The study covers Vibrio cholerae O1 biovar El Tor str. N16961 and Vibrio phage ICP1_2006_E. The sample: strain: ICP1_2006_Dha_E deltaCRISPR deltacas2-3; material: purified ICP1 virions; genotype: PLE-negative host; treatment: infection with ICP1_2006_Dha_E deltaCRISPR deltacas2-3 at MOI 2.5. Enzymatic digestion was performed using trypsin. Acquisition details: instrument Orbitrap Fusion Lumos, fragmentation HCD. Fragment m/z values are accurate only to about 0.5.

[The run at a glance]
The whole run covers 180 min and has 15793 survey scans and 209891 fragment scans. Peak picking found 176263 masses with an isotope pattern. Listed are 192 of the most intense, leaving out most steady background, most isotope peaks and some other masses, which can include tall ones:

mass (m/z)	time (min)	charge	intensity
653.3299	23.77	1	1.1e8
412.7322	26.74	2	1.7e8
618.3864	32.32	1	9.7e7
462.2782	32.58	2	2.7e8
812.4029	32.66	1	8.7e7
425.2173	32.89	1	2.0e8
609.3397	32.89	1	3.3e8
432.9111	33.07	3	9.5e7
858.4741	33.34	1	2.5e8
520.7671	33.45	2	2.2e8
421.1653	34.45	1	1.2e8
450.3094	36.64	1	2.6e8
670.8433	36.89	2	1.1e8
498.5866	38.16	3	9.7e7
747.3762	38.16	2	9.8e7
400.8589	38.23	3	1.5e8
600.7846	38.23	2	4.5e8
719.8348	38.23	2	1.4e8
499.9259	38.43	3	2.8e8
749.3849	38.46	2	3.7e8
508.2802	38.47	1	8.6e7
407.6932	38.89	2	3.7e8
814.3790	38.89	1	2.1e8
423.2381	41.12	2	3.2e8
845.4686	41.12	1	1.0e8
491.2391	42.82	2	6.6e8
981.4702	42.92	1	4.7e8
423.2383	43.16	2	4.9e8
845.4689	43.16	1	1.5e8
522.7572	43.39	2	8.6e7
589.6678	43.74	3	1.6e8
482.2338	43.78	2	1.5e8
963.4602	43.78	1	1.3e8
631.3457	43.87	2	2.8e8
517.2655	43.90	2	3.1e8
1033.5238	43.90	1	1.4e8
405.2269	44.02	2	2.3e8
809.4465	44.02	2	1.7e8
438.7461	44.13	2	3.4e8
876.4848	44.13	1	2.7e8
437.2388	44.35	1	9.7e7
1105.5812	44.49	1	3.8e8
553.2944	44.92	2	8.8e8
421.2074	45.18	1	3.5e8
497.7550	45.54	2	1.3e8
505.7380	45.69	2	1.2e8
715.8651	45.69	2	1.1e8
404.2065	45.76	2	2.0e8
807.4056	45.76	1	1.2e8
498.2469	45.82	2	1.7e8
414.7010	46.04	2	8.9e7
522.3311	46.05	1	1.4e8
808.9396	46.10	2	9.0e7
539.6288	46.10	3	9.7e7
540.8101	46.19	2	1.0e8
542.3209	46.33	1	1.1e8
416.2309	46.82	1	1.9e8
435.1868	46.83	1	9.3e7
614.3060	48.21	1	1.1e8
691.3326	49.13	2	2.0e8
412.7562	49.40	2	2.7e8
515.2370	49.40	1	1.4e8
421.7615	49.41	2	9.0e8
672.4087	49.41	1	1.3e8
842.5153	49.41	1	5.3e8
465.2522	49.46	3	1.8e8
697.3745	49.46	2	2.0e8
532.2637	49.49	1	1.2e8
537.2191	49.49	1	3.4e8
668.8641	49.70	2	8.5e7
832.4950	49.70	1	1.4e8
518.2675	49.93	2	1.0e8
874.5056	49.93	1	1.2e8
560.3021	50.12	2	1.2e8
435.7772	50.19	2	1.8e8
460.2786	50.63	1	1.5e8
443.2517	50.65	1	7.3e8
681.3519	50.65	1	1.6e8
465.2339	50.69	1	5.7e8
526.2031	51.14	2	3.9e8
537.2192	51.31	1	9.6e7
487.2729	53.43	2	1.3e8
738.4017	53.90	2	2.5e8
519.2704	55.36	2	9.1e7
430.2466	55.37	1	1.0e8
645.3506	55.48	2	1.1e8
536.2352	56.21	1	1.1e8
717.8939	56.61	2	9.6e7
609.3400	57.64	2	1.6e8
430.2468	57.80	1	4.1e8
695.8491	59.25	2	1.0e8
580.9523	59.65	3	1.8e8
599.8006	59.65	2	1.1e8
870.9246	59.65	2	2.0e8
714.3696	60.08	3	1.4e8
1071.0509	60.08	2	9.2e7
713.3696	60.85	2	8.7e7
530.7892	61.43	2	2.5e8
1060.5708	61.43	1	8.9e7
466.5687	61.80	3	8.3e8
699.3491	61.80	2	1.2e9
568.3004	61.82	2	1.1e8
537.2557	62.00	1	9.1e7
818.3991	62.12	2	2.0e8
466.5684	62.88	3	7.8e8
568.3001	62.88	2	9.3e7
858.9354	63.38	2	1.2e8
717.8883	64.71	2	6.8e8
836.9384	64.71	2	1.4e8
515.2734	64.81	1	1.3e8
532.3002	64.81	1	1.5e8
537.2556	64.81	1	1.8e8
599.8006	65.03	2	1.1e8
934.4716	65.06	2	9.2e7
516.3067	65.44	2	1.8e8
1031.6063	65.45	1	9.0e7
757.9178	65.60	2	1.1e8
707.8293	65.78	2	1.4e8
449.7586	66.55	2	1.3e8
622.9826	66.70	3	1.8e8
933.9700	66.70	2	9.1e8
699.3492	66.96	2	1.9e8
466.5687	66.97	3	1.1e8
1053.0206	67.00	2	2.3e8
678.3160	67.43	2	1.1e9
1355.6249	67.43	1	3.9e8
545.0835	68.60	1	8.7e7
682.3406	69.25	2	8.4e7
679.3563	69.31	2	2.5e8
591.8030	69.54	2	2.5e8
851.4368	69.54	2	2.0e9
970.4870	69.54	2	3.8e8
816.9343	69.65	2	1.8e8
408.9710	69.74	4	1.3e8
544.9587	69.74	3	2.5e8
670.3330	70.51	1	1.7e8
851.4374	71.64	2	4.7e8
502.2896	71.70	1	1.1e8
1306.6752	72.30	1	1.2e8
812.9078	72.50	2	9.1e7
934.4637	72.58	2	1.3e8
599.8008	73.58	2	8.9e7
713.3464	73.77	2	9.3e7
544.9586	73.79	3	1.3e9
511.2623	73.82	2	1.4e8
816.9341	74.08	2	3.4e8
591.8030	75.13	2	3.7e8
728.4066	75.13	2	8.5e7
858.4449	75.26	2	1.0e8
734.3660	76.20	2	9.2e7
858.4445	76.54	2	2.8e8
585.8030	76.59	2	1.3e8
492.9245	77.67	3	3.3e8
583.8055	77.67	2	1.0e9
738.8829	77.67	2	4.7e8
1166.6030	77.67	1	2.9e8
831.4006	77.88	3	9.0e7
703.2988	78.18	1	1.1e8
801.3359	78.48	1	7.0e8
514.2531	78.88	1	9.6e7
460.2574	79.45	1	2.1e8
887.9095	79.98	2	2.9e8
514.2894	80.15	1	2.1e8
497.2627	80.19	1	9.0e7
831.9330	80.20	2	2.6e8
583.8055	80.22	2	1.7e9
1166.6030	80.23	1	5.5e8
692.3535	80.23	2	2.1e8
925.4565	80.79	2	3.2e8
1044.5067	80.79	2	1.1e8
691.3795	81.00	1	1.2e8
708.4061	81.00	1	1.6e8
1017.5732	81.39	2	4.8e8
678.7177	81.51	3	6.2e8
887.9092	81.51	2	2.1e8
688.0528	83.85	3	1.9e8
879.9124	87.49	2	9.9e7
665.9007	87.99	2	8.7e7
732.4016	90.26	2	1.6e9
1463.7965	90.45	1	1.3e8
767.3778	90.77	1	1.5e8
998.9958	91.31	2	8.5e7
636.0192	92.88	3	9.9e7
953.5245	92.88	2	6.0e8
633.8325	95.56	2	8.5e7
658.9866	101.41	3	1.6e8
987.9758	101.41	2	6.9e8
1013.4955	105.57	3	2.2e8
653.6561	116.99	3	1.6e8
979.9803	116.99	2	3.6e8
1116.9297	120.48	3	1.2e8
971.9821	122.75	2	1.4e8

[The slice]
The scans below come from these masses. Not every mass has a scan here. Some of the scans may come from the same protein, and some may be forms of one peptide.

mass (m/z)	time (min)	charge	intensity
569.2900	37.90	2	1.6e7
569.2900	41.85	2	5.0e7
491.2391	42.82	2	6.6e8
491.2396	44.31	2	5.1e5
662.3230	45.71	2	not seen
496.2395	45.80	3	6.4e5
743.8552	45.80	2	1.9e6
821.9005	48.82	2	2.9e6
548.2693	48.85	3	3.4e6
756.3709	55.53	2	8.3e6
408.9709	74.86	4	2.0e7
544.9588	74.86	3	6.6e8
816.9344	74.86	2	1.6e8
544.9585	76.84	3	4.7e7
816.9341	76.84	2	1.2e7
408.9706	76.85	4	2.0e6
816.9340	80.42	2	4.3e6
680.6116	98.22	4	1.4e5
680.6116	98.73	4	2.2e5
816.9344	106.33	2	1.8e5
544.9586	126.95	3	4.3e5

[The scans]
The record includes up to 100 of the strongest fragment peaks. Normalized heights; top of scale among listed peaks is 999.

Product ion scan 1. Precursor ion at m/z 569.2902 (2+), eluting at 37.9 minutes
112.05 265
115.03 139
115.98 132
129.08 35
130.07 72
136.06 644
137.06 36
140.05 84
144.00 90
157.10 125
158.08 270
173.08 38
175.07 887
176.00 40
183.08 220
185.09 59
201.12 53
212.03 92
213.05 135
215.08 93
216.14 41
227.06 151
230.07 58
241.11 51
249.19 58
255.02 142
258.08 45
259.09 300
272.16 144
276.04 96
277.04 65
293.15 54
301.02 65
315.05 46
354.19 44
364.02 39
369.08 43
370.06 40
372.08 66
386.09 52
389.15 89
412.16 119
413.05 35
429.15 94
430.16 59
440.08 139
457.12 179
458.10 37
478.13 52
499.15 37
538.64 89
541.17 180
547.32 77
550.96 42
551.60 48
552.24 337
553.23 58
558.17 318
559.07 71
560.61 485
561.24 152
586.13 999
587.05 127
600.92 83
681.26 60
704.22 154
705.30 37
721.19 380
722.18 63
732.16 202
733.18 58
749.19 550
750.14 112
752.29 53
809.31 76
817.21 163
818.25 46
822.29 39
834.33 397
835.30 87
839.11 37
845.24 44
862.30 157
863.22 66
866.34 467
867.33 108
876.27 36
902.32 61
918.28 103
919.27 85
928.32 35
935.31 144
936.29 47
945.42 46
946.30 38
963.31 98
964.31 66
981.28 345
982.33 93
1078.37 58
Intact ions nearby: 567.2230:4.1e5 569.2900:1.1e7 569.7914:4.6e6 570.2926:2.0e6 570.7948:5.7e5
Matched peaks: b6 = 586.13; y1 = 175.07; imm(Y) = 136.06; b7 = 749.19; precursor-H2O++ = 560.61; y8 = 866.34; y9 = 981.28; y4 = 552.24; y2-NH3 = 259.09; y1-NH3 = 158.08; b7-NH3 = 732.16; b5 = 457.12; b8 = 862.30; b2 = 272.16; b2-NH3 = 255.02; b5-NH3 = 440.08; b6 M+1 = 587.05; y1-H2O = 157.10; b7 M+1 = 750.14; y8 M+1 = 867.33; b9 = 963.31; y2 = 276.04; a5 = 429.15; y9 M+1 = 982.33; y3 = 389.15; y7 = 809.31; y3-NH3 = 372.08; b8 M+1 = 863.22; a3 = 301.02; y5 = 681.26; y4 M+1 = 553.23; b7-NH3 M+1 = 733.18; y6 = 752.29; b4 = 386.09; b9-H2O = 945.42; y2-H2O = 258.08; b8-NH3 = 845.24; b4-NH3 = 369.08; b5 M+1 = 458.10; a1 = 129.08
Candidates:
1. RDGGAEYLTR (prob. 0.99)

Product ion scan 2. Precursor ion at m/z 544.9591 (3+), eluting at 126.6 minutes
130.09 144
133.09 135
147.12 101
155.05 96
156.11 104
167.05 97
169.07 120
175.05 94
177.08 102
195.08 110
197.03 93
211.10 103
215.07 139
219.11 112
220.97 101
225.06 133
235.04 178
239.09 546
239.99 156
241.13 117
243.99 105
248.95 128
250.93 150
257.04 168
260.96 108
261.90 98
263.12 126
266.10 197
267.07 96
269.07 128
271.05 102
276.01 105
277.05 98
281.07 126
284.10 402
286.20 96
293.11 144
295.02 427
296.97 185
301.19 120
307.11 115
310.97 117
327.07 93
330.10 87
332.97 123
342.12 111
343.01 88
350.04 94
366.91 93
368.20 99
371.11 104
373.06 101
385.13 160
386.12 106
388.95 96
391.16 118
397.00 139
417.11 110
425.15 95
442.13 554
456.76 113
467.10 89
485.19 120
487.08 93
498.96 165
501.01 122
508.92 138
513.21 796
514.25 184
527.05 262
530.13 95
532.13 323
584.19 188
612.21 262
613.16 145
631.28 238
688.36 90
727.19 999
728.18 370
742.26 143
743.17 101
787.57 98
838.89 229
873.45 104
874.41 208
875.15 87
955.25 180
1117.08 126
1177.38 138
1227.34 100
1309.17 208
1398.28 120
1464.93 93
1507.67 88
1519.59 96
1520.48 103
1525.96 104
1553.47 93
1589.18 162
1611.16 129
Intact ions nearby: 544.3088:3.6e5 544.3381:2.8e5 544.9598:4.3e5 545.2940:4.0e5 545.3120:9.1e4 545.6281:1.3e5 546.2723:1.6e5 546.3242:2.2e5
Matched peaks: b7 = 727.19; b5 = 513.21; b4 = 442.13; y2 = 284.10; b7 M+1 = 728.18; y4 = 532.13; b6 = 612.21; y5 = 631.28; b8 = 874.41; y2-H2O = 266.10; b5 M+1 = 514.25; b5++ = 257.04; y3 = 385.13; y6-NH3 = 742.26; a5 = 485.19; y1 = 147.12; b4-NH3 = 425.15; b3 = 327.07
Candidates:
1. RLGDAVDFQVFTHK (prob. 0.99)

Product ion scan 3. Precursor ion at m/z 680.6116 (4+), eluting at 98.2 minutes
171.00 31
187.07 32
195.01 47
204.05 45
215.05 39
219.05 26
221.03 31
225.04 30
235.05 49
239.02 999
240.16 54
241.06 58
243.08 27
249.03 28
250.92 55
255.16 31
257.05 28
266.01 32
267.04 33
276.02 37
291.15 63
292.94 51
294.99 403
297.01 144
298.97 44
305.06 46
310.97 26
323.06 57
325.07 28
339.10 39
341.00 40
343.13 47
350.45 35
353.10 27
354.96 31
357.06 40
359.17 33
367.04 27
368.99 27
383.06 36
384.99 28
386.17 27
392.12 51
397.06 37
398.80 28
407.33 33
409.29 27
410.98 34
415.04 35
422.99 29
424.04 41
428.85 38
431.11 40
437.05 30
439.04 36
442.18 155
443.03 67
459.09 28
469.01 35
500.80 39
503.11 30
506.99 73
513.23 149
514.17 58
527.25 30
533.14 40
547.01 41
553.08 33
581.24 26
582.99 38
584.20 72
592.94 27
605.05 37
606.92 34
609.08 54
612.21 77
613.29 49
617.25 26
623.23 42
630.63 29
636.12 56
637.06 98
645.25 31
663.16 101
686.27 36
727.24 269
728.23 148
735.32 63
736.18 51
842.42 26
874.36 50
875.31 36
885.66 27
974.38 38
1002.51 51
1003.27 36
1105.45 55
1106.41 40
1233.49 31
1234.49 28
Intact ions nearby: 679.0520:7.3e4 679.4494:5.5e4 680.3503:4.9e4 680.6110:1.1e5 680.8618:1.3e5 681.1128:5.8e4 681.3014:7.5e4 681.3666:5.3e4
Compared with scan 2, the neutral mass is about 1086.56 Da heavier. Recurring here: that scan's b4, b5, b6, b7 and b8. Moved by the same mass: scan 2's y1 to 1233.49 (y12 here).
Matched peaks: b7 = 727.24; b4 = 442.18; b5 = 513.23; b7 M+1 = 728.23; b6 = 612.21; y3 = 291.15; b5 M+1 = 514.17; y6 = 636.12; y11 = 1105.45; y4 = 392.12; b8 = 874.36; y2 = 204.05; y11 M+1 = 1106.41; b8 M+1 = 875.31; y12 = 1233.49; y12 M+1 = 1234.49; y12++ = 617.25
Candidates:
1. RLGDAVDFQVFTHKGVTLVEDTSGK (prob. 0.99)

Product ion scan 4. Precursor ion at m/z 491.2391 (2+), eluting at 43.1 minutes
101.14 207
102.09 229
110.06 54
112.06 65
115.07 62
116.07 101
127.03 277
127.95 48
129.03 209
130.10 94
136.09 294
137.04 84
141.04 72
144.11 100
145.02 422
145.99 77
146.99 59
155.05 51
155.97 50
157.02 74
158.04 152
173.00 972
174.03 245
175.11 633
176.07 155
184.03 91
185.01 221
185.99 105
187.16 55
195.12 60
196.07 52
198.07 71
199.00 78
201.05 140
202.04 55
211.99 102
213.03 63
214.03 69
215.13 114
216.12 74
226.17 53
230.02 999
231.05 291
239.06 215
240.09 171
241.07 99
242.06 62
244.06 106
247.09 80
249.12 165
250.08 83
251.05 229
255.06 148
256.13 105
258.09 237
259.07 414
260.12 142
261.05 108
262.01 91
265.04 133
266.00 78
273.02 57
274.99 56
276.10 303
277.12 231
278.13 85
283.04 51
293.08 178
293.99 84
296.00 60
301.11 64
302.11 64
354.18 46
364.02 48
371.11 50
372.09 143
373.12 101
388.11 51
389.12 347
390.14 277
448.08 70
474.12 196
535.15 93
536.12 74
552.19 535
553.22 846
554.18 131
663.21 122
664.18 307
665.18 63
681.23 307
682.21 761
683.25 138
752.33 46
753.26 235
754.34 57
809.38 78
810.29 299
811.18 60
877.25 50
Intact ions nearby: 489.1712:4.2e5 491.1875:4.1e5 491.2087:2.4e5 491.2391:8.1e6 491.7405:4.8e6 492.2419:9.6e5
Against scan 1, this peptide measures about 156.10 Da lighter. Recurring here: that scan's y1, y2, y3, y4, y5, y6 and y7. Moved by the same mass: scan 1's b4 to 230.02 (b3 here), b5 to 301.11 (b4 here).
Matched peaks: b3 = 230.02; b2 = 173.00; y1 = 175.11; y4 = 552.19; a2 = 145.02; y2-NH3 = 259.07; y3 = 389.12; y5 = 681.23; y2 = 276.10; imm(Y) = 136.09; y2-H2O = 258.09; y1-NH3 = 158.04; b3-H2O = 211.99; y7 = 809.38; y1-H2O = 157.02; b4 = 301.11; a4 = 273.02; b4-H2O = 283.04; b2-H2O = 155.05; y3-H2O = 371.11; y6 = 752.33
Candidates:
1. DGGAEYLTR (prob. 0.99)

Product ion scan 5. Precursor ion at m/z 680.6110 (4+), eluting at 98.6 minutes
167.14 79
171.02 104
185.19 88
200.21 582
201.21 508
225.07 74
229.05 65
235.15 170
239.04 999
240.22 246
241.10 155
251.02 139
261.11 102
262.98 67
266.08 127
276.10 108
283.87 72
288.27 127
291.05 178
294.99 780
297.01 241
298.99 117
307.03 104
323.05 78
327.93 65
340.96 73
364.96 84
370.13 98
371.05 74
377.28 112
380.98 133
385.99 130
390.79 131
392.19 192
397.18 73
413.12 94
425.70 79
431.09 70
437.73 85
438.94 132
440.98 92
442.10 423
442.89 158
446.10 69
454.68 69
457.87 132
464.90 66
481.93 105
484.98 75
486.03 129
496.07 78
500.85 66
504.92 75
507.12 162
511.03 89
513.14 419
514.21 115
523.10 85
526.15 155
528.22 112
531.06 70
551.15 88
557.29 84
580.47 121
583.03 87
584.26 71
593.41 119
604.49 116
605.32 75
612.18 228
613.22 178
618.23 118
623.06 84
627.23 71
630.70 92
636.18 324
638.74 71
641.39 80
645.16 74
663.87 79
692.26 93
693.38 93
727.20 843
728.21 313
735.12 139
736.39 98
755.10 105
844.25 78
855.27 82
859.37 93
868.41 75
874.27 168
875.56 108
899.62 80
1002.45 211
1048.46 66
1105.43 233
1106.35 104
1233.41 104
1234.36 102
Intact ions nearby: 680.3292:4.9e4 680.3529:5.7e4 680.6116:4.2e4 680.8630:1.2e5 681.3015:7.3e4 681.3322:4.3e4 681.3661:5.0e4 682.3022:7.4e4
Same precursor as scan 3 and at about the same time. Recurring here: that scan's b5, b6, b7, b8, y3, y4, y6 and y11.
Matched peaks: b7 = 727.20; b4 = 442.10; b5 = 513.14; y6 = 636.18; b7 M+1 = 728.21; y11 = 1105.43; b6 = 612.18; b9 = 1002.45; y4 = 392.19; y3 = 291.05; b8 = 874.27; y5 = 507.12; a3 = 298.99; b5 M+1 = 514.21; y11 M+1 = 1106.35; y14++ or y20+++ = 736.39; y16++ = 859.37; b10++ = 551.15; b8++ = 437.73; y10 = 1048.46
Candidates:
1. RLGDAVDFQVFTHKGVTLVEDTSGK (prob. 0.99)

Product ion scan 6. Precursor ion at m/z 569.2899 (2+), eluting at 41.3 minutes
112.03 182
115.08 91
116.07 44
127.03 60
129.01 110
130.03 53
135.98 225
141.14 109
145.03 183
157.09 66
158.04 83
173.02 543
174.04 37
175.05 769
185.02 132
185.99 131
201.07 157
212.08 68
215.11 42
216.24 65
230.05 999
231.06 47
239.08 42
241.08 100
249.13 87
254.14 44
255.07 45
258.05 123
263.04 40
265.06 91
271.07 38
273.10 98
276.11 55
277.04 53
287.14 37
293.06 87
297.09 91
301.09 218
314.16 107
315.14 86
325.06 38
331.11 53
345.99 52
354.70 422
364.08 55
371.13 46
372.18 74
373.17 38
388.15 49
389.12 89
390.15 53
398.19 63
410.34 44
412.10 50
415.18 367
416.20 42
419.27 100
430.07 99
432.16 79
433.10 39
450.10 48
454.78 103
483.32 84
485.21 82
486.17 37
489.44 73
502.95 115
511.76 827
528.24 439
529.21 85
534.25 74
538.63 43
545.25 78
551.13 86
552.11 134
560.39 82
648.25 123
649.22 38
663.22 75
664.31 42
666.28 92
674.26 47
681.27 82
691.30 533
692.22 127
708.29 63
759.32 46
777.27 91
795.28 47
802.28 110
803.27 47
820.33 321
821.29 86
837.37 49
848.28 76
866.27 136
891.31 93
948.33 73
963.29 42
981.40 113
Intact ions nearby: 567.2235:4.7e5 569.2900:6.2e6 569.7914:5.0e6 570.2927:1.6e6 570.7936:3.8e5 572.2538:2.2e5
Relative to scan 4, this peptide measures about 156.10 Da heavier. Recurring here: scan 4's b2, b3, b4 and y1. Moved by the same mass: that scan's y2 to 432.16 (y3 here), y3 to 545.25 (y4 here), y4 to 708.29 (y5 here), y5 to 837.37 (y6 here).
Matched peaks: b3 = 230.05; y9++ = 511.76; y1 = 175.05; b2 = 173.02; y5++ = 354.70; y3-NH3 = 415.18; imm(Y) = 135.98; b4 = 301.09; a2 = 145.03; y2-NH3 = 314.16; y7++ = 454.78; y6++ = 419.27; b5 = 430.07; a4 = 273.10; y8++ = 483.32; y1-NH3 = 158.04; precursor-H2O++ = 560.39; y3 = 432.16; y4 = 545.25; b3-H2O = 212.08; y1-H2O = 157.09; y5 = 708.29; y2 = 331.11; b5-H2O = 412.10; y6 = 837.37; y3-NH3 M+1 = 416.20; b9 = 963.29
Candidates:
1. DGGAEYLTRR (prob. 0.99)

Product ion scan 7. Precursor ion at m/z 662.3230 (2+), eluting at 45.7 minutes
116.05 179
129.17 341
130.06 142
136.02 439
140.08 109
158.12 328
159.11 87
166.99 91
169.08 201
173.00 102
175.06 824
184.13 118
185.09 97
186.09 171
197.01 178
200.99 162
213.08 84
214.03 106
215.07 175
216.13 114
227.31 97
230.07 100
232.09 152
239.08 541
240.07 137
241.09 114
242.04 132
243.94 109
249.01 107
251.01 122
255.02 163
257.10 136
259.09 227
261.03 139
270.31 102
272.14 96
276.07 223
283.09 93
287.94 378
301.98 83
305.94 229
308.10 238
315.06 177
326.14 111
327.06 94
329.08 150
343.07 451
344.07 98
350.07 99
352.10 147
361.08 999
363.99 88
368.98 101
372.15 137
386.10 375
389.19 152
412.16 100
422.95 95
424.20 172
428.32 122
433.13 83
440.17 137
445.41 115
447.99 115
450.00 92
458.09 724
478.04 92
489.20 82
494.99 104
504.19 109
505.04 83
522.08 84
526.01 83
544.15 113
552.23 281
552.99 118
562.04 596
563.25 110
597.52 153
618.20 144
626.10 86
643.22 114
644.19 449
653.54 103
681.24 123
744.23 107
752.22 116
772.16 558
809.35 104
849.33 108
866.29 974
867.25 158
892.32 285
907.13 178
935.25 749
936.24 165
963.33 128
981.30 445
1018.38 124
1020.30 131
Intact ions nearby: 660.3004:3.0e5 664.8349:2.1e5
Against scan 1, the neutral mass is about 186.07 Da heavier. Shared peaks include scan 1's y2, y3, y4, y5, y6, y7, y8 and y9. Shifted by that mass: scan 1's b2 to 458.09 (b4 here), b5 to 643.22 (b7 here), b6 to 772.16 (b8 here), b7 to 935.25 (b9 here).
Matched peaks: y8 = 866.29; y1 = 175.06; b9 = 935.25; b4 = 458.09; b8 = 772.16; b3 = 343.07; y9 = 981.30; imm(Y) = 136.02; y4 = 552.23; y2 = 276.07; a3 = 315.06; b9 M+1 = 936.24; y8 M+1 = 867.25; y3 = 389.19; y3-NH3 = 372.15; b4-H2O = 440.17; y9-H2O = 963.33; y5 = 681.24; y6 = 752.22; b7 = 643.22; b3-NH3 = 326.14; y8-NH3 = 849.33; y7 = 809.35
Candidates:
1. EGRDGGAEYLTR (prob. 0.99)

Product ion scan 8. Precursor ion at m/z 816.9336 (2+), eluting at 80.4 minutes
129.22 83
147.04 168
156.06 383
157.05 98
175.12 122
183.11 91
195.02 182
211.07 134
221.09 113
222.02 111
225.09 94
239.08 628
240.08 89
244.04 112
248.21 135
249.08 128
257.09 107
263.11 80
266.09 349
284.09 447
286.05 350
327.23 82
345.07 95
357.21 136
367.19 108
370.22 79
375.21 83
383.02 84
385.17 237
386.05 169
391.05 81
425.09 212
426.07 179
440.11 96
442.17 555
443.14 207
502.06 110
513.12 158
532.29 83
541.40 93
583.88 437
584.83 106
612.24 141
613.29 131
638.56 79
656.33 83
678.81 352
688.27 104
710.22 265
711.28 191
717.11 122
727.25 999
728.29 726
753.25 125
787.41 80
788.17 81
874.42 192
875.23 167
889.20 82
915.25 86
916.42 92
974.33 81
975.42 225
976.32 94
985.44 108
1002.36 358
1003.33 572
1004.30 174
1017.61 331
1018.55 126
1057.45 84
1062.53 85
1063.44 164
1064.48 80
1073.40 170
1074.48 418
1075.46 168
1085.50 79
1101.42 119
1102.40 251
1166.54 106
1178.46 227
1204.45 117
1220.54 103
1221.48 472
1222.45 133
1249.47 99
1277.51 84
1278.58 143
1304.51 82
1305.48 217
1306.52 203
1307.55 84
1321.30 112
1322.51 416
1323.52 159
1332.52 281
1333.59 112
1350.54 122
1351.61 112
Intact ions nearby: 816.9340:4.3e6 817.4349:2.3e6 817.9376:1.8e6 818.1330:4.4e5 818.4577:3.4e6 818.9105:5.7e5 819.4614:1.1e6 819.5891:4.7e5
Same neutral mass as scan 2, in a different charge state, but 46 min earlier. Shared peaks include scan 2's b5, b6, b7, b8, y1, y2, y3 and y4.
Matched peaks: b7 = 727.25; b4 = 442.17; y2 = 284.09; b9 = 1002.36; y2-H2O = 266.09; y3 = 385.17; b4-NH3 = 425.09; b4 M+1 = 443.14; b8 = 874.42; y1 = 147.04; b5 = 513.12; b6 = 612.24; b10 = 1101.42; b9-NH3 = 985.44; y4 = 532.29; b3 = 327.23
Candidates:
1. RLGDAVDFQVFTHK (prob. 0.99)

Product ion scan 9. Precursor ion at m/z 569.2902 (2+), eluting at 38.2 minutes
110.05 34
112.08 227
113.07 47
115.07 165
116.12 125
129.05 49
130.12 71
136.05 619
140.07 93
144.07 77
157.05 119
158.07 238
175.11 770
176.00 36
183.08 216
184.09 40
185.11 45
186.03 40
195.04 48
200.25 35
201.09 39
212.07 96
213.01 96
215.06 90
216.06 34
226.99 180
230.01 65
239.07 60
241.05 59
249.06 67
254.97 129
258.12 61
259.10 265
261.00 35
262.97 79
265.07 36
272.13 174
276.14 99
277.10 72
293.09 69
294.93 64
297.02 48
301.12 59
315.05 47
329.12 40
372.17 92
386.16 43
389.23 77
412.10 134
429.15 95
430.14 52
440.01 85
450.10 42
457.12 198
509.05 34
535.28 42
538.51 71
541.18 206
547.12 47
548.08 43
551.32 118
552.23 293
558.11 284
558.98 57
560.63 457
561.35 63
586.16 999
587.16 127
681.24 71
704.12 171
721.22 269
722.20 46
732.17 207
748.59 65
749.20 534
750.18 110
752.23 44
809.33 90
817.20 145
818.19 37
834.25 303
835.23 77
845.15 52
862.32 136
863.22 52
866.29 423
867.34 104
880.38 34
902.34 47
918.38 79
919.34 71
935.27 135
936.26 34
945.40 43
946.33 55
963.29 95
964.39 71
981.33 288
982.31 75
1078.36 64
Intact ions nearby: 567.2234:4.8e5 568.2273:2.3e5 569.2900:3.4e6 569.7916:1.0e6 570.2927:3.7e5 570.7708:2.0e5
Same precursor as scan 1 and at about the same time. Recurring here: that scan's y2, y3, y4, y5, y6, y7, y8 and y9.
Matched peaks: b6 = 586.16; y1 = 175.11; imm(Y) = 136.05; b7 = 749.20; precursor-H2O++ = 560.63; y8 = 866.29; y4 = 552.23; y9 = 981.33; a7 = 721.22; y2-NH3 = 259.10; y1-NH3 = 158.07; b7-NH3 = 732.17; b5 = 457.12; b2 = 272.13; b8 = 862.32; b2-NH3 = 254.97; b6 M+1 = 587.16; y1-H2O = 157.05; b7 M+1 = 750.18; y8 M+1 = 867.34; y2 = 276.14; a5 = 429.15; b9 = 963.29; y3-NH3 = 372.17; y7 = 809.33; b5-NH3 = 440.01; y3 = 389.23; y9 M+1 = 982.31; y5 = 681.24; y2-H2O = 258.12; a3 = 301.12; b9-NH3 = 946.33; b8 M+1 = 863.22; a1 = 129.05; y6 = 752.23; b9-H2O = 945.40; b4 = 386.16; y4-NH3 = 535.28; b3 = 329.12
Candidates:
1. RDGGAEYLTR (prob. 0.99)

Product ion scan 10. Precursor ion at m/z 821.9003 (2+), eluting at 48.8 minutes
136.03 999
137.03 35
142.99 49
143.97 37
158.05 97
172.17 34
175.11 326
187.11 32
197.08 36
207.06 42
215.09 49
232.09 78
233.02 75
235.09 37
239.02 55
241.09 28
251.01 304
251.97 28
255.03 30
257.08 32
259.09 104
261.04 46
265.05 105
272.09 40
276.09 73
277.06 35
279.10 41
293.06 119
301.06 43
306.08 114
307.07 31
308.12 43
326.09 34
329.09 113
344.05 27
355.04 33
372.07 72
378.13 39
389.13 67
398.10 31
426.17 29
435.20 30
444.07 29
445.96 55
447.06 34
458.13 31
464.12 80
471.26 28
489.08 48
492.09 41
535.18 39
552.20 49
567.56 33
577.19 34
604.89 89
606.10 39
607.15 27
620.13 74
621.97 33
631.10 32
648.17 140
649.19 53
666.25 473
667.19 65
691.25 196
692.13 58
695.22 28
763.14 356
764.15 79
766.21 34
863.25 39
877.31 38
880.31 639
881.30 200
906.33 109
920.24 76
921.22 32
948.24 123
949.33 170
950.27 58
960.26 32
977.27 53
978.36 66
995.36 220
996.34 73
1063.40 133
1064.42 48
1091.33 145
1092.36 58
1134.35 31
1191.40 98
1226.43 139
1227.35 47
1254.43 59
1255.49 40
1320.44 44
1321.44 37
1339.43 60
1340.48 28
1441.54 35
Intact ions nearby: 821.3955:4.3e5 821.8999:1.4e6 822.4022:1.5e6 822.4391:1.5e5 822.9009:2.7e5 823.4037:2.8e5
Against scan 7, the neutral mass is about 319.15 Da heavier. The peaks in common include scan 7's y1, y2, y3 and y4. Moved by the same mass: that scan's b8 to 1091.33 (b11 here), b9 to 1254.43 (b12 here).
Matched peaks: imm(Y) = 136.03; y8 = 880.31; b7 = 763.14; y1 = 175.11; y9 = 995.36; y8 M+1 = 881.30; b11 = 1091.33; b6 = 648.17; a12 = 1226.43; a11 = 1063.40; b10 = 948.24; b3 = 306.08; y2-NH3 = 259.09; y11-NH3 = 1191.40; y1-NH3 = 158.05; y11++ = 604.89; a5 = 464.12; b7 M+1 = 764.15; a6 = 620.13; y2 = 276.09; y9 M+1 = 996.34; y3-NH3 = 372.07; y3 = 389.13; y9-NH3 = 978.36; b12 = 1254.43; b11 M+1 = 1092.36; b6 M+1 = 649.19; y9-H2O = 977.27; y4 = 552.20; b2 = 142.99; b5 = 492.09; b12 M+1 = 1255.49; y4-NH3 = 535.18; b9 = 877.31; y6 = 766.21; b6-NH3 = 631.10; b4 = 435.20; y5 = 695.22
Candidates:
1. AAYEGRDGGAE(me)YLTR (prob. 0.90)

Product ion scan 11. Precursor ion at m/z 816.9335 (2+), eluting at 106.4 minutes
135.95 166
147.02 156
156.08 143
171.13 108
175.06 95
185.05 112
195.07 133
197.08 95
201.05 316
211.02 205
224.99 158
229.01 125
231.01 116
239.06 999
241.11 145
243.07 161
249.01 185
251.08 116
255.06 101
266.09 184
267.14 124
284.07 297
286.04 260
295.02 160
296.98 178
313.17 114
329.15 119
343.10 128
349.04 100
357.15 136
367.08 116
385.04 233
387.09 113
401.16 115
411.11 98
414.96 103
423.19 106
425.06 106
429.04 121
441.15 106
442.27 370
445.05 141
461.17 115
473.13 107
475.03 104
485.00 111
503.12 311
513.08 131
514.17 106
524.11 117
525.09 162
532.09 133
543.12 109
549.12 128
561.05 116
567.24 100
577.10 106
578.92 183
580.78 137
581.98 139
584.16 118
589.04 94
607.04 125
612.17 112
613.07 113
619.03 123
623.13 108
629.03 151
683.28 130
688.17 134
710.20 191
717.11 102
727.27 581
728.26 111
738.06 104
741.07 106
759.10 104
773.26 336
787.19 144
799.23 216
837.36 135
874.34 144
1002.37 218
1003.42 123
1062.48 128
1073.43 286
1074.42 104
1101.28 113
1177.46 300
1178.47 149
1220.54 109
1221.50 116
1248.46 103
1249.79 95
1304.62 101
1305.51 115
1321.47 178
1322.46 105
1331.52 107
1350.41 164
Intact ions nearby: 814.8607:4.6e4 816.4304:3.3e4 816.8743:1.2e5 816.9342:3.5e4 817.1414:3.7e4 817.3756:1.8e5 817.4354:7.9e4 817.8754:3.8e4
Same precursor as scan 8, but 26 min later. Recurring here: that scan's b6, b7, b8, b9, y1, y2, y3 and y4.
Matched peaks: b7 = 727.27; b4 = 442.27; y2 = 284.07; y3 = 385.04; b9 = 1002.37; y2-H2O = 266.09; y1 = 147.02; b8 = 874.34; y4 = 532.09; b5 = 513.08; y3-H2O = 367.08; b6 = 612.17; b7 M+1 = 728.26; b4-NH3 = 425.06; b11 = 1248.46
Candidates:
1. RLGDAVDFQVFTHK (prob. 0.99)

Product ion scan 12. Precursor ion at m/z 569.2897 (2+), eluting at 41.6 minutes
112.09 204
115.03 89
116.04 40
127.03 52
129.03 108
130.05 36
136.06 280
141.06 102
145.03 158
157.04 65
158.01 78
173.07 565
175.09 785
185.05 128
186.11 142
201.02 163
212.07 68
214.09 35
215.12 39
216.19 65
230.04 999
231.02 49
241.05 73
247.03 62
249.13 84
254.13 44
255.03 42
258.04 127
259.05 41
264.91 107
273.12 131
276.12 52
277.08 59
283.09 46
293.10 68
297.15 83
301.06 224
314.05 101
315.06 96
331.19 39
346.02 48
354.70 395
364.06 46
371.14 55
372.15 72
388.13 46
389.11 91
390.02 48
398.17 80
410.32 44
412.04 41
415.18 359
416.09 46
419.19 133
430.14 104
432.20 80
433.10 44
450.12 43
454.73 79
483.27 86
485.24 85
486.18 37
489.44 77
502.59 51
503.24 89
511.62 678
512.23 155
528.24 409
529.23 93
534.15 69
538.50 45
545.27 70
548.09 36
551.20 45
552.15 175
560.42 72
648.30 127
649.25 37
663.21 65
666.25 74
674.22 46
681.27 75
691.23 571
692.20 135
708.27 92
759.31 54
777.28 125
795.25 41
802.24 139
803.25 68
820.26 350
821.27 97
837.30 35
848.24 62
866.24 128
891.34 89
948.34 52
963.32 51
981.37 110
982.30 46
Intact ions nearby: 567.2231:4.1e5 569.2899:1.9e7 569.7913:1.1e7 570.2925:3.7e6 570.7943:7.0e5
The same precursor as scan 6 and at about the same time. Shared peaks include scan 6's y3, y4, y5, y5++, y6, y6++, y8++ and y9++.
Matched peaks: b3 = 230.04; y1 = 175.09; y9++ = 511.62; b2 = 173.07; y5++ = 354.70; y3-NH3 = 415.18; imm(Y) = 136.06; b4 = 301.06; a2 = 145.03; y6++ = 419.19; a4 = 273.12; b5 = 430.14; y5 = 708.27; y7-NH3 = 891.34; y8++ = 483.27; y3 = 432.20; y4 = 545.27; b3-H2O = 212.07; y1-H2O = 157.04; b9 = 963.32; y3-NH3 M+1 = 416.09; b4-H2O = 283.09; b5-H2O = 412.04; y2 = 331.19; y6 = 837.30
Candidates:
1. DGGAEYLTRR (prob. 0.99)

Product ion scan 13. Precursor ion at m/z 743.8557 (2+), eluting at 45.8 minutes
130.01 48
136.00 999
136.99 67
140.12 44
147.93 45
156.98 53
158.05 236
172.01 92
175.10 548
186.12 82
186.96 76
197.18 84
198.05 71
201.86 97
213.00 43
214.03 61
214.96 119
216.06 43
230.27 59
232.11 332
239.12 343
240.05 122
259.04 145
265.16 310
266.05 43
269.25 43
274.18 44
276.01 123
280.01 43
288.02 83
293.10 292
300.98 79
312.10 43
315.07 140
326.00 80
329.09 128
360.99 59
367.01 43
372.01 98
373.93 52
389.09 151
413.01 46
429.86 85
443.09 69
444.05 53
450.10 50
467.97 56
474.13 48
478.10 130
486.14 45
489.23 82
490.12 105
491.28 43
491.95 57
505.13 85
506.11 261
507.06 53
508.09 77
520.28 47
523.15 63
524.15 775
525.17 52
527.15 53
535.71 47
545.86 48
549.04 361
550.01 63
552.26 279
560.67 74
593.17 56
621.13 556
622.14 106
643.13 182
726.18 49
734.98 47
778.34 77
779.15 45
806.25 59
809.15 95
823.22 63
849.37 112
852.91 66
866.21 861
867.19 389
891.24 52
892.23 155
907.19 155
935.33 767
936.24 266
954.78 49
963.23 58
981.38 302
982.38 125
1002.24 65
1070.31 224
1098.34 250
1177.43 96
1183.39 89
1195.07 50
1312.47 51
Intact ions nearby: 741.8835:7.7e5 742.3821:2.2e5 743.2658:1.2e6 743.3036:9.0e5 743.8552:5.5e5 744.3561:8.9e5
Compared with scan 7, the neutral mass is about 163.07 Da heavier. The peaks in common include that scan's y1, y2, y3, y4, y8 and y9. Shifted by that mass: that scan's b3 to 506.11 (b4 here), b4 to 621.13 (b5 here), b7 to 806.25 (b8 here), b8 to 935.33 (b9 here), b9 to 1098.34 (b10 here).
Matched peaks: y8 = 866.21; b9 = 935.33; b5 = 621.13; y1 = 175.10; y8 M+1 = 867.19; a2 = 265.16; y9 = 981.38; b2 = 293.10; y4 = 552.26; b9 M+1 = 936.24; b4 = 506.11; b10 = 1098.34; y1-NH3 = 158.05; y3 = 389.09; y2-NH3 = 259.04; a4 = 478.10; y9 M+1 = 982.38; y2 = 276.01; y8-NH3 = 849.37; b5 M+1 = 622.14; y11-NH3 = 1177.43; b4-NH3 = 489.23; b8 = 806.25; a5 = 593.17; y1-H2O = 156.98; b4 M+1 = 507.06; b12 = 1312.47
Candidates:
1. YEGRDGGAEYLTR (prob. 0.99)

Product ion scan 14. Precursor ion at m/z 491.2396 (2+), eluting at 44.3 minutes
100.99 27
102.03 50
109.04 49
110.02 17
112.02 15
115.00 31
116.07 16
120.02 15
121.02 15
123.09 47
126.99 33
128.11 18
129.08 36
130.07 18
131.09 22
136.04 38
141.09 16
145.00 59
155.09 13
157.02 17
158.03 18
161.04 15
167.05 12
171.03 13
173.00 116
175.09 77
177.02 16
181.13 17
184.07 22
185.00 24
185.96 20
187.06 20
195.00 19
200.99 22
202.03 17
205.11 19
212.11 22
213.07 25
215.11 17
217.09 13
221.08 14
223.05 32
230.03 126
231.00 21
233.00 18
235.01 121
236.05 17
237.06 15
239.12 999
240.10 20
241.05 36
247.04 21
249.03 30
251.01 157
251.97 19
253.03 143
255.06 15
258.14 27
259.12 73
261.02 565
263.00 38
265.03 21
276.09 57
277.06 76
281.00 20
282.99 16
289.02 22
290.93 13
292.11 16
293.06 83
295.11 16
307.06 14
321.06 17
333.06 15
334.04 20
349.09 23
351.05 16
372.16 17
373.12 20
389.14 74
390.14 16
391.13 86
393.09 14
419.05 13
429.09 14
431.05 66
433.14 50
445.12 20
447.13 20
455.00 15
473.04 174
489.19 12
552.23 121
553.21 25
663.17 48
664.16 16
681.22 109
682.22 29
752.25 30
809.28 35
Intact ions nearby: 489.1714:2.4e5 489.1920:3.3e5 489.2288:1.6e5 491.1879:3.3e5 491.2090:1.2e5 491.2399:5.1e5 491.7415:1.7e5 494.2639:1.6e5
The same precursor as scan 4. The peaks in common include that scan's b3, y1, y2, y3, y4, y5, y6 and y7.
Matched peaks: b3 = 230.03; y4 = 552.23; b2 = 173.00; y5 = 681.22; y1 = 175.09; y3 = 389.14; y2-NH3 = 259.12; a2 = 145.00; y2 = 276.09; imm(Y) = 136.04; y7 = 809.28; y6 = 752.25; y5 M+1 = 682.22; y2-H2O = 258.14; y4 M+1 = 553.21; y3 M+1 = 390.14
Candidates:
1. DGGAEYLTR (prob. 0.99)

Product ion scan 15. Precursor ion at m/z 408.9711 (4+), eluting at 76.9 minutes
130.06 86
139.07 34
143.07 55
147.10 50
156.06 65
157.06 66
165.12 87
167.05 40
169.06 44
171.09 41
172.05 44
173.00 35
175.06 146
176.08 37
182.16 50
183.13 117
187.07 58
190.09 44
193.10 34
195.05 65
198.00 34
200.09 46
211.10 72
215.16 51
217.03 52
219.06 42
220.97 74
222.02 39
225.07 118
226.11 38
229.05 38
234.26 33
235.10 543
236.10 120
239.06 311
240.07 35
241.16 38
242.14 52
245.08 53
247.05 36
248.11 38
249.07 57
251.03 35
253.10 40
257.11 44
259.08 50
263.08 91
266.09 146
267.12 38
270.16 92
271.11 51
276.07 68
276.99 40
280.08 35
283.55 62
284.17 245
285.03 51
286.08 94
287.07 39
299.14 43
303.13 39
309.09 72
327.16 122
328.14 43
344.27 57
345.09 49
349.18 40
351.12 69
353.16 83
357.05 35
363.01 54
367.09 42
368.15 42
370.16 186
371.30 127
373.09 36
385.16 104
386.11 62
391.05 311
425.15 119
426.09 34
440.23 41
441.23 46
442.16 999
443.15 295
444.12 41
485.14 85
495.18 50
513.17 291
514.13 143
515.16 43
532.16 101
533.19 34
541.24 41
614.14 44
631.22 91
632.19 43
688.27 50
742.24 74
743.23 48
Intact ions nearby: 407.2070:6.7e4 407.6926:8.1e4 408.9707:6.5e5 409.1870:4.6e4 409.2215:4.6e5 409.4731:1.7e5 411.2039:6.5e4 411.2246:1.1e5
The same neutral mass as scan 2, in a different charge state, but 50 min earlier. Shared peaks include scan 2's b3, b4, b5, y1, y2, y3, y4 and y5.
Matched peaks: b4 = 442.16; b4 M+1 = 443.15; b5 = 513.17; y2 = 284.17; y2-H2O = 266.09; b3 = 327.16; b4-NH3 = 425.15; y3 = 385.16; y4 = 532.16; b2 = 270.16; y5 = 631.22; y1-NH3 = 130.06; a2 = 242.14; y1 = 147.10; y5 M+1 = 632.19; a3 = 299.14; b4-NH3 M+1 = 426.09; y4 M+1 = 533.19
Candidates:
1. RLGDAVDFQVFTHK (prob. 0.99)

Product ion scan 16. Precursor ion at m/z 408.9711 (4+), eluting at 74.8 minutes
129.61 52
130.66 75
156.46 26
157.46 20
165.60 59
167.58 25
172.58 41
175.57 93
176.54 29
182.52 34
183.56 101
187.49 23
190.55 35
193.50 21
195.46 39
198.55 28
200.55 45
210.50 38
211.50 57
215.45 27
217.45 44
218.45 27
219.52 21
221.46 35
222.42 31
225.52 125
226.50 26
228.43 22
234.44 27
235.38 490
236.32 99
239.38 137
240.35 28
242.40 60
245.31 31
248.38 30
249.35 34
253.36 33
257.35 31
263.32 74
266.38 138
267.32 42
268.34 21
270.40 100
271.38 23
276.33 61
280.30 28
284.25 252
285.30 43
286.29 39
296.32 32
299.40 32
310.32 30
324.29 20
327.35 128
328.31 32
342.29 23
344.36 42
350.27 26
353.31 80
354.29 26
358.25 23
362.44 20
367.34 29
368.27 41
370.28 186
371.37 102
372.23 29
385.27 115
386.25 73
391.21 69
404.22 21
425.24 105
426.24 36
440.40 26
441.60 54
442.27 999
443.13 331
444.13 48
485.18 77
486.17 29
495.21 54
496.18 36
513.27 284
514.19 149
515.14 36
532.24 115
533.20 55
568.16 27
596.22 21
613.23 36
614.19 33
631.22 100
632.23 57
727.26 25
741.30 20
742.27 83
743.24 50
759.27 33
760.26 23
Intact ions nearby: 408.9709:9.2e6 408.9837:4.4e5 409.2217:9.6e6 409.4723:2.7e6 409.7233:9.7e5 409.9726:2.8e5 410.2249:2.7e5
Same precursor as scan 15, but 2 min earlier. Shared peaks include that scan's b2, b3, b4, b5, y2, y3, y4 and y5.
Matched peaks: b4 = 442.27; b4 M+1 = 443.13; b5 = 513.27; y2 = 284.25; b3 = 327.35; y4 = 532.24; y3 = 385.27; b4-NH3 = 425.24; b2 = 270.40; y5 = 631.22; y4 M+1 = 533.20; b4-NH3 M+1 = 426.24
Candidates:
1. RLGDAVDFQVFTHK (prob. 0.99)

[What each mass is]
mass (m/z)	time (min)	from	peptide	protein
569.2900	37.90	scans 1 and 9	RDGGAEYLTR	ORF122
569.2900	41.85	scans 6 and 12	DGGAEYLTRR	ORF122
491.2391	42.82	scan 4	DGGAEYLTR	ORF122
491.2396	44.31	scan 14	DGGAEYLTR	ORF122
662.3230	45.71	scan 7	EGRDGGAEYLTR	ORF122
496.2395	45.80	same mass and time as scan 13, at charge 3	YEGRDGGAEYLTR	ORF122
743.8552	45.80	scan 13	YEGRDGGAEYLTR	ORF122
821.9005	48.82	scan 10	AAYEGRDGGAE(me)YLTR	ORF122
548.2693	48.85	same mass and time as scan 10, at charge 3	AAYEGRDGGAE(me)YLTR	ORF122
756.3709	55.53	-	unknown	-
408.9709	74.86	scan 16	RLGDAVDFQVFTHK	ORF122
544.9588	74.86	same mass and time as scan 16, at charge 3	RLGDAVDFQVFTHK	ORF122
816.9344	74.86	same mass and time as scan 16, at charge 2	RLGDAVDFQVFTHK	ORF122
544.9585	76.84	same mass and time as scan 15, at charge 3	RLGDAVDFQVFTHK	ORF122
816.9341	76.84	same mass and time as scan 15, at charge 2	RLGDAVDFQVFTHK	ORF122
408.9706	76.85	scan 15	RLGDAVDFQVFTHK	ORF122
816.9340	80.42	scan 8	RLGDAVDFQVFTHK	ORF122
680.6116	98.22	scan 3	RLGDAVDFQVFTHKGVTLVEDTSGK	ORF122
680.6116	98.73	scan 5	RLGDAVDFQVFTHKGVTLVEDTSGK	ORF122
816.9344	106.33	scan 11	RLGDAVDFQVFTHK	ORF122
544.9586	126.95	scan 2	RLGDAVDFQVFTHK	ORF122

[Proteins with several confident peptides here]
- Scans 1, 2, 3, 4, 5, 6, 7, 8, 9, 10, 11, 12, 13, 14, 15 and 16: 8 peptides of Putative major head protein (ORF122, F1D1E5, Vibrio phage ICP1). These scans cover residues 224-263 of its 339 residues.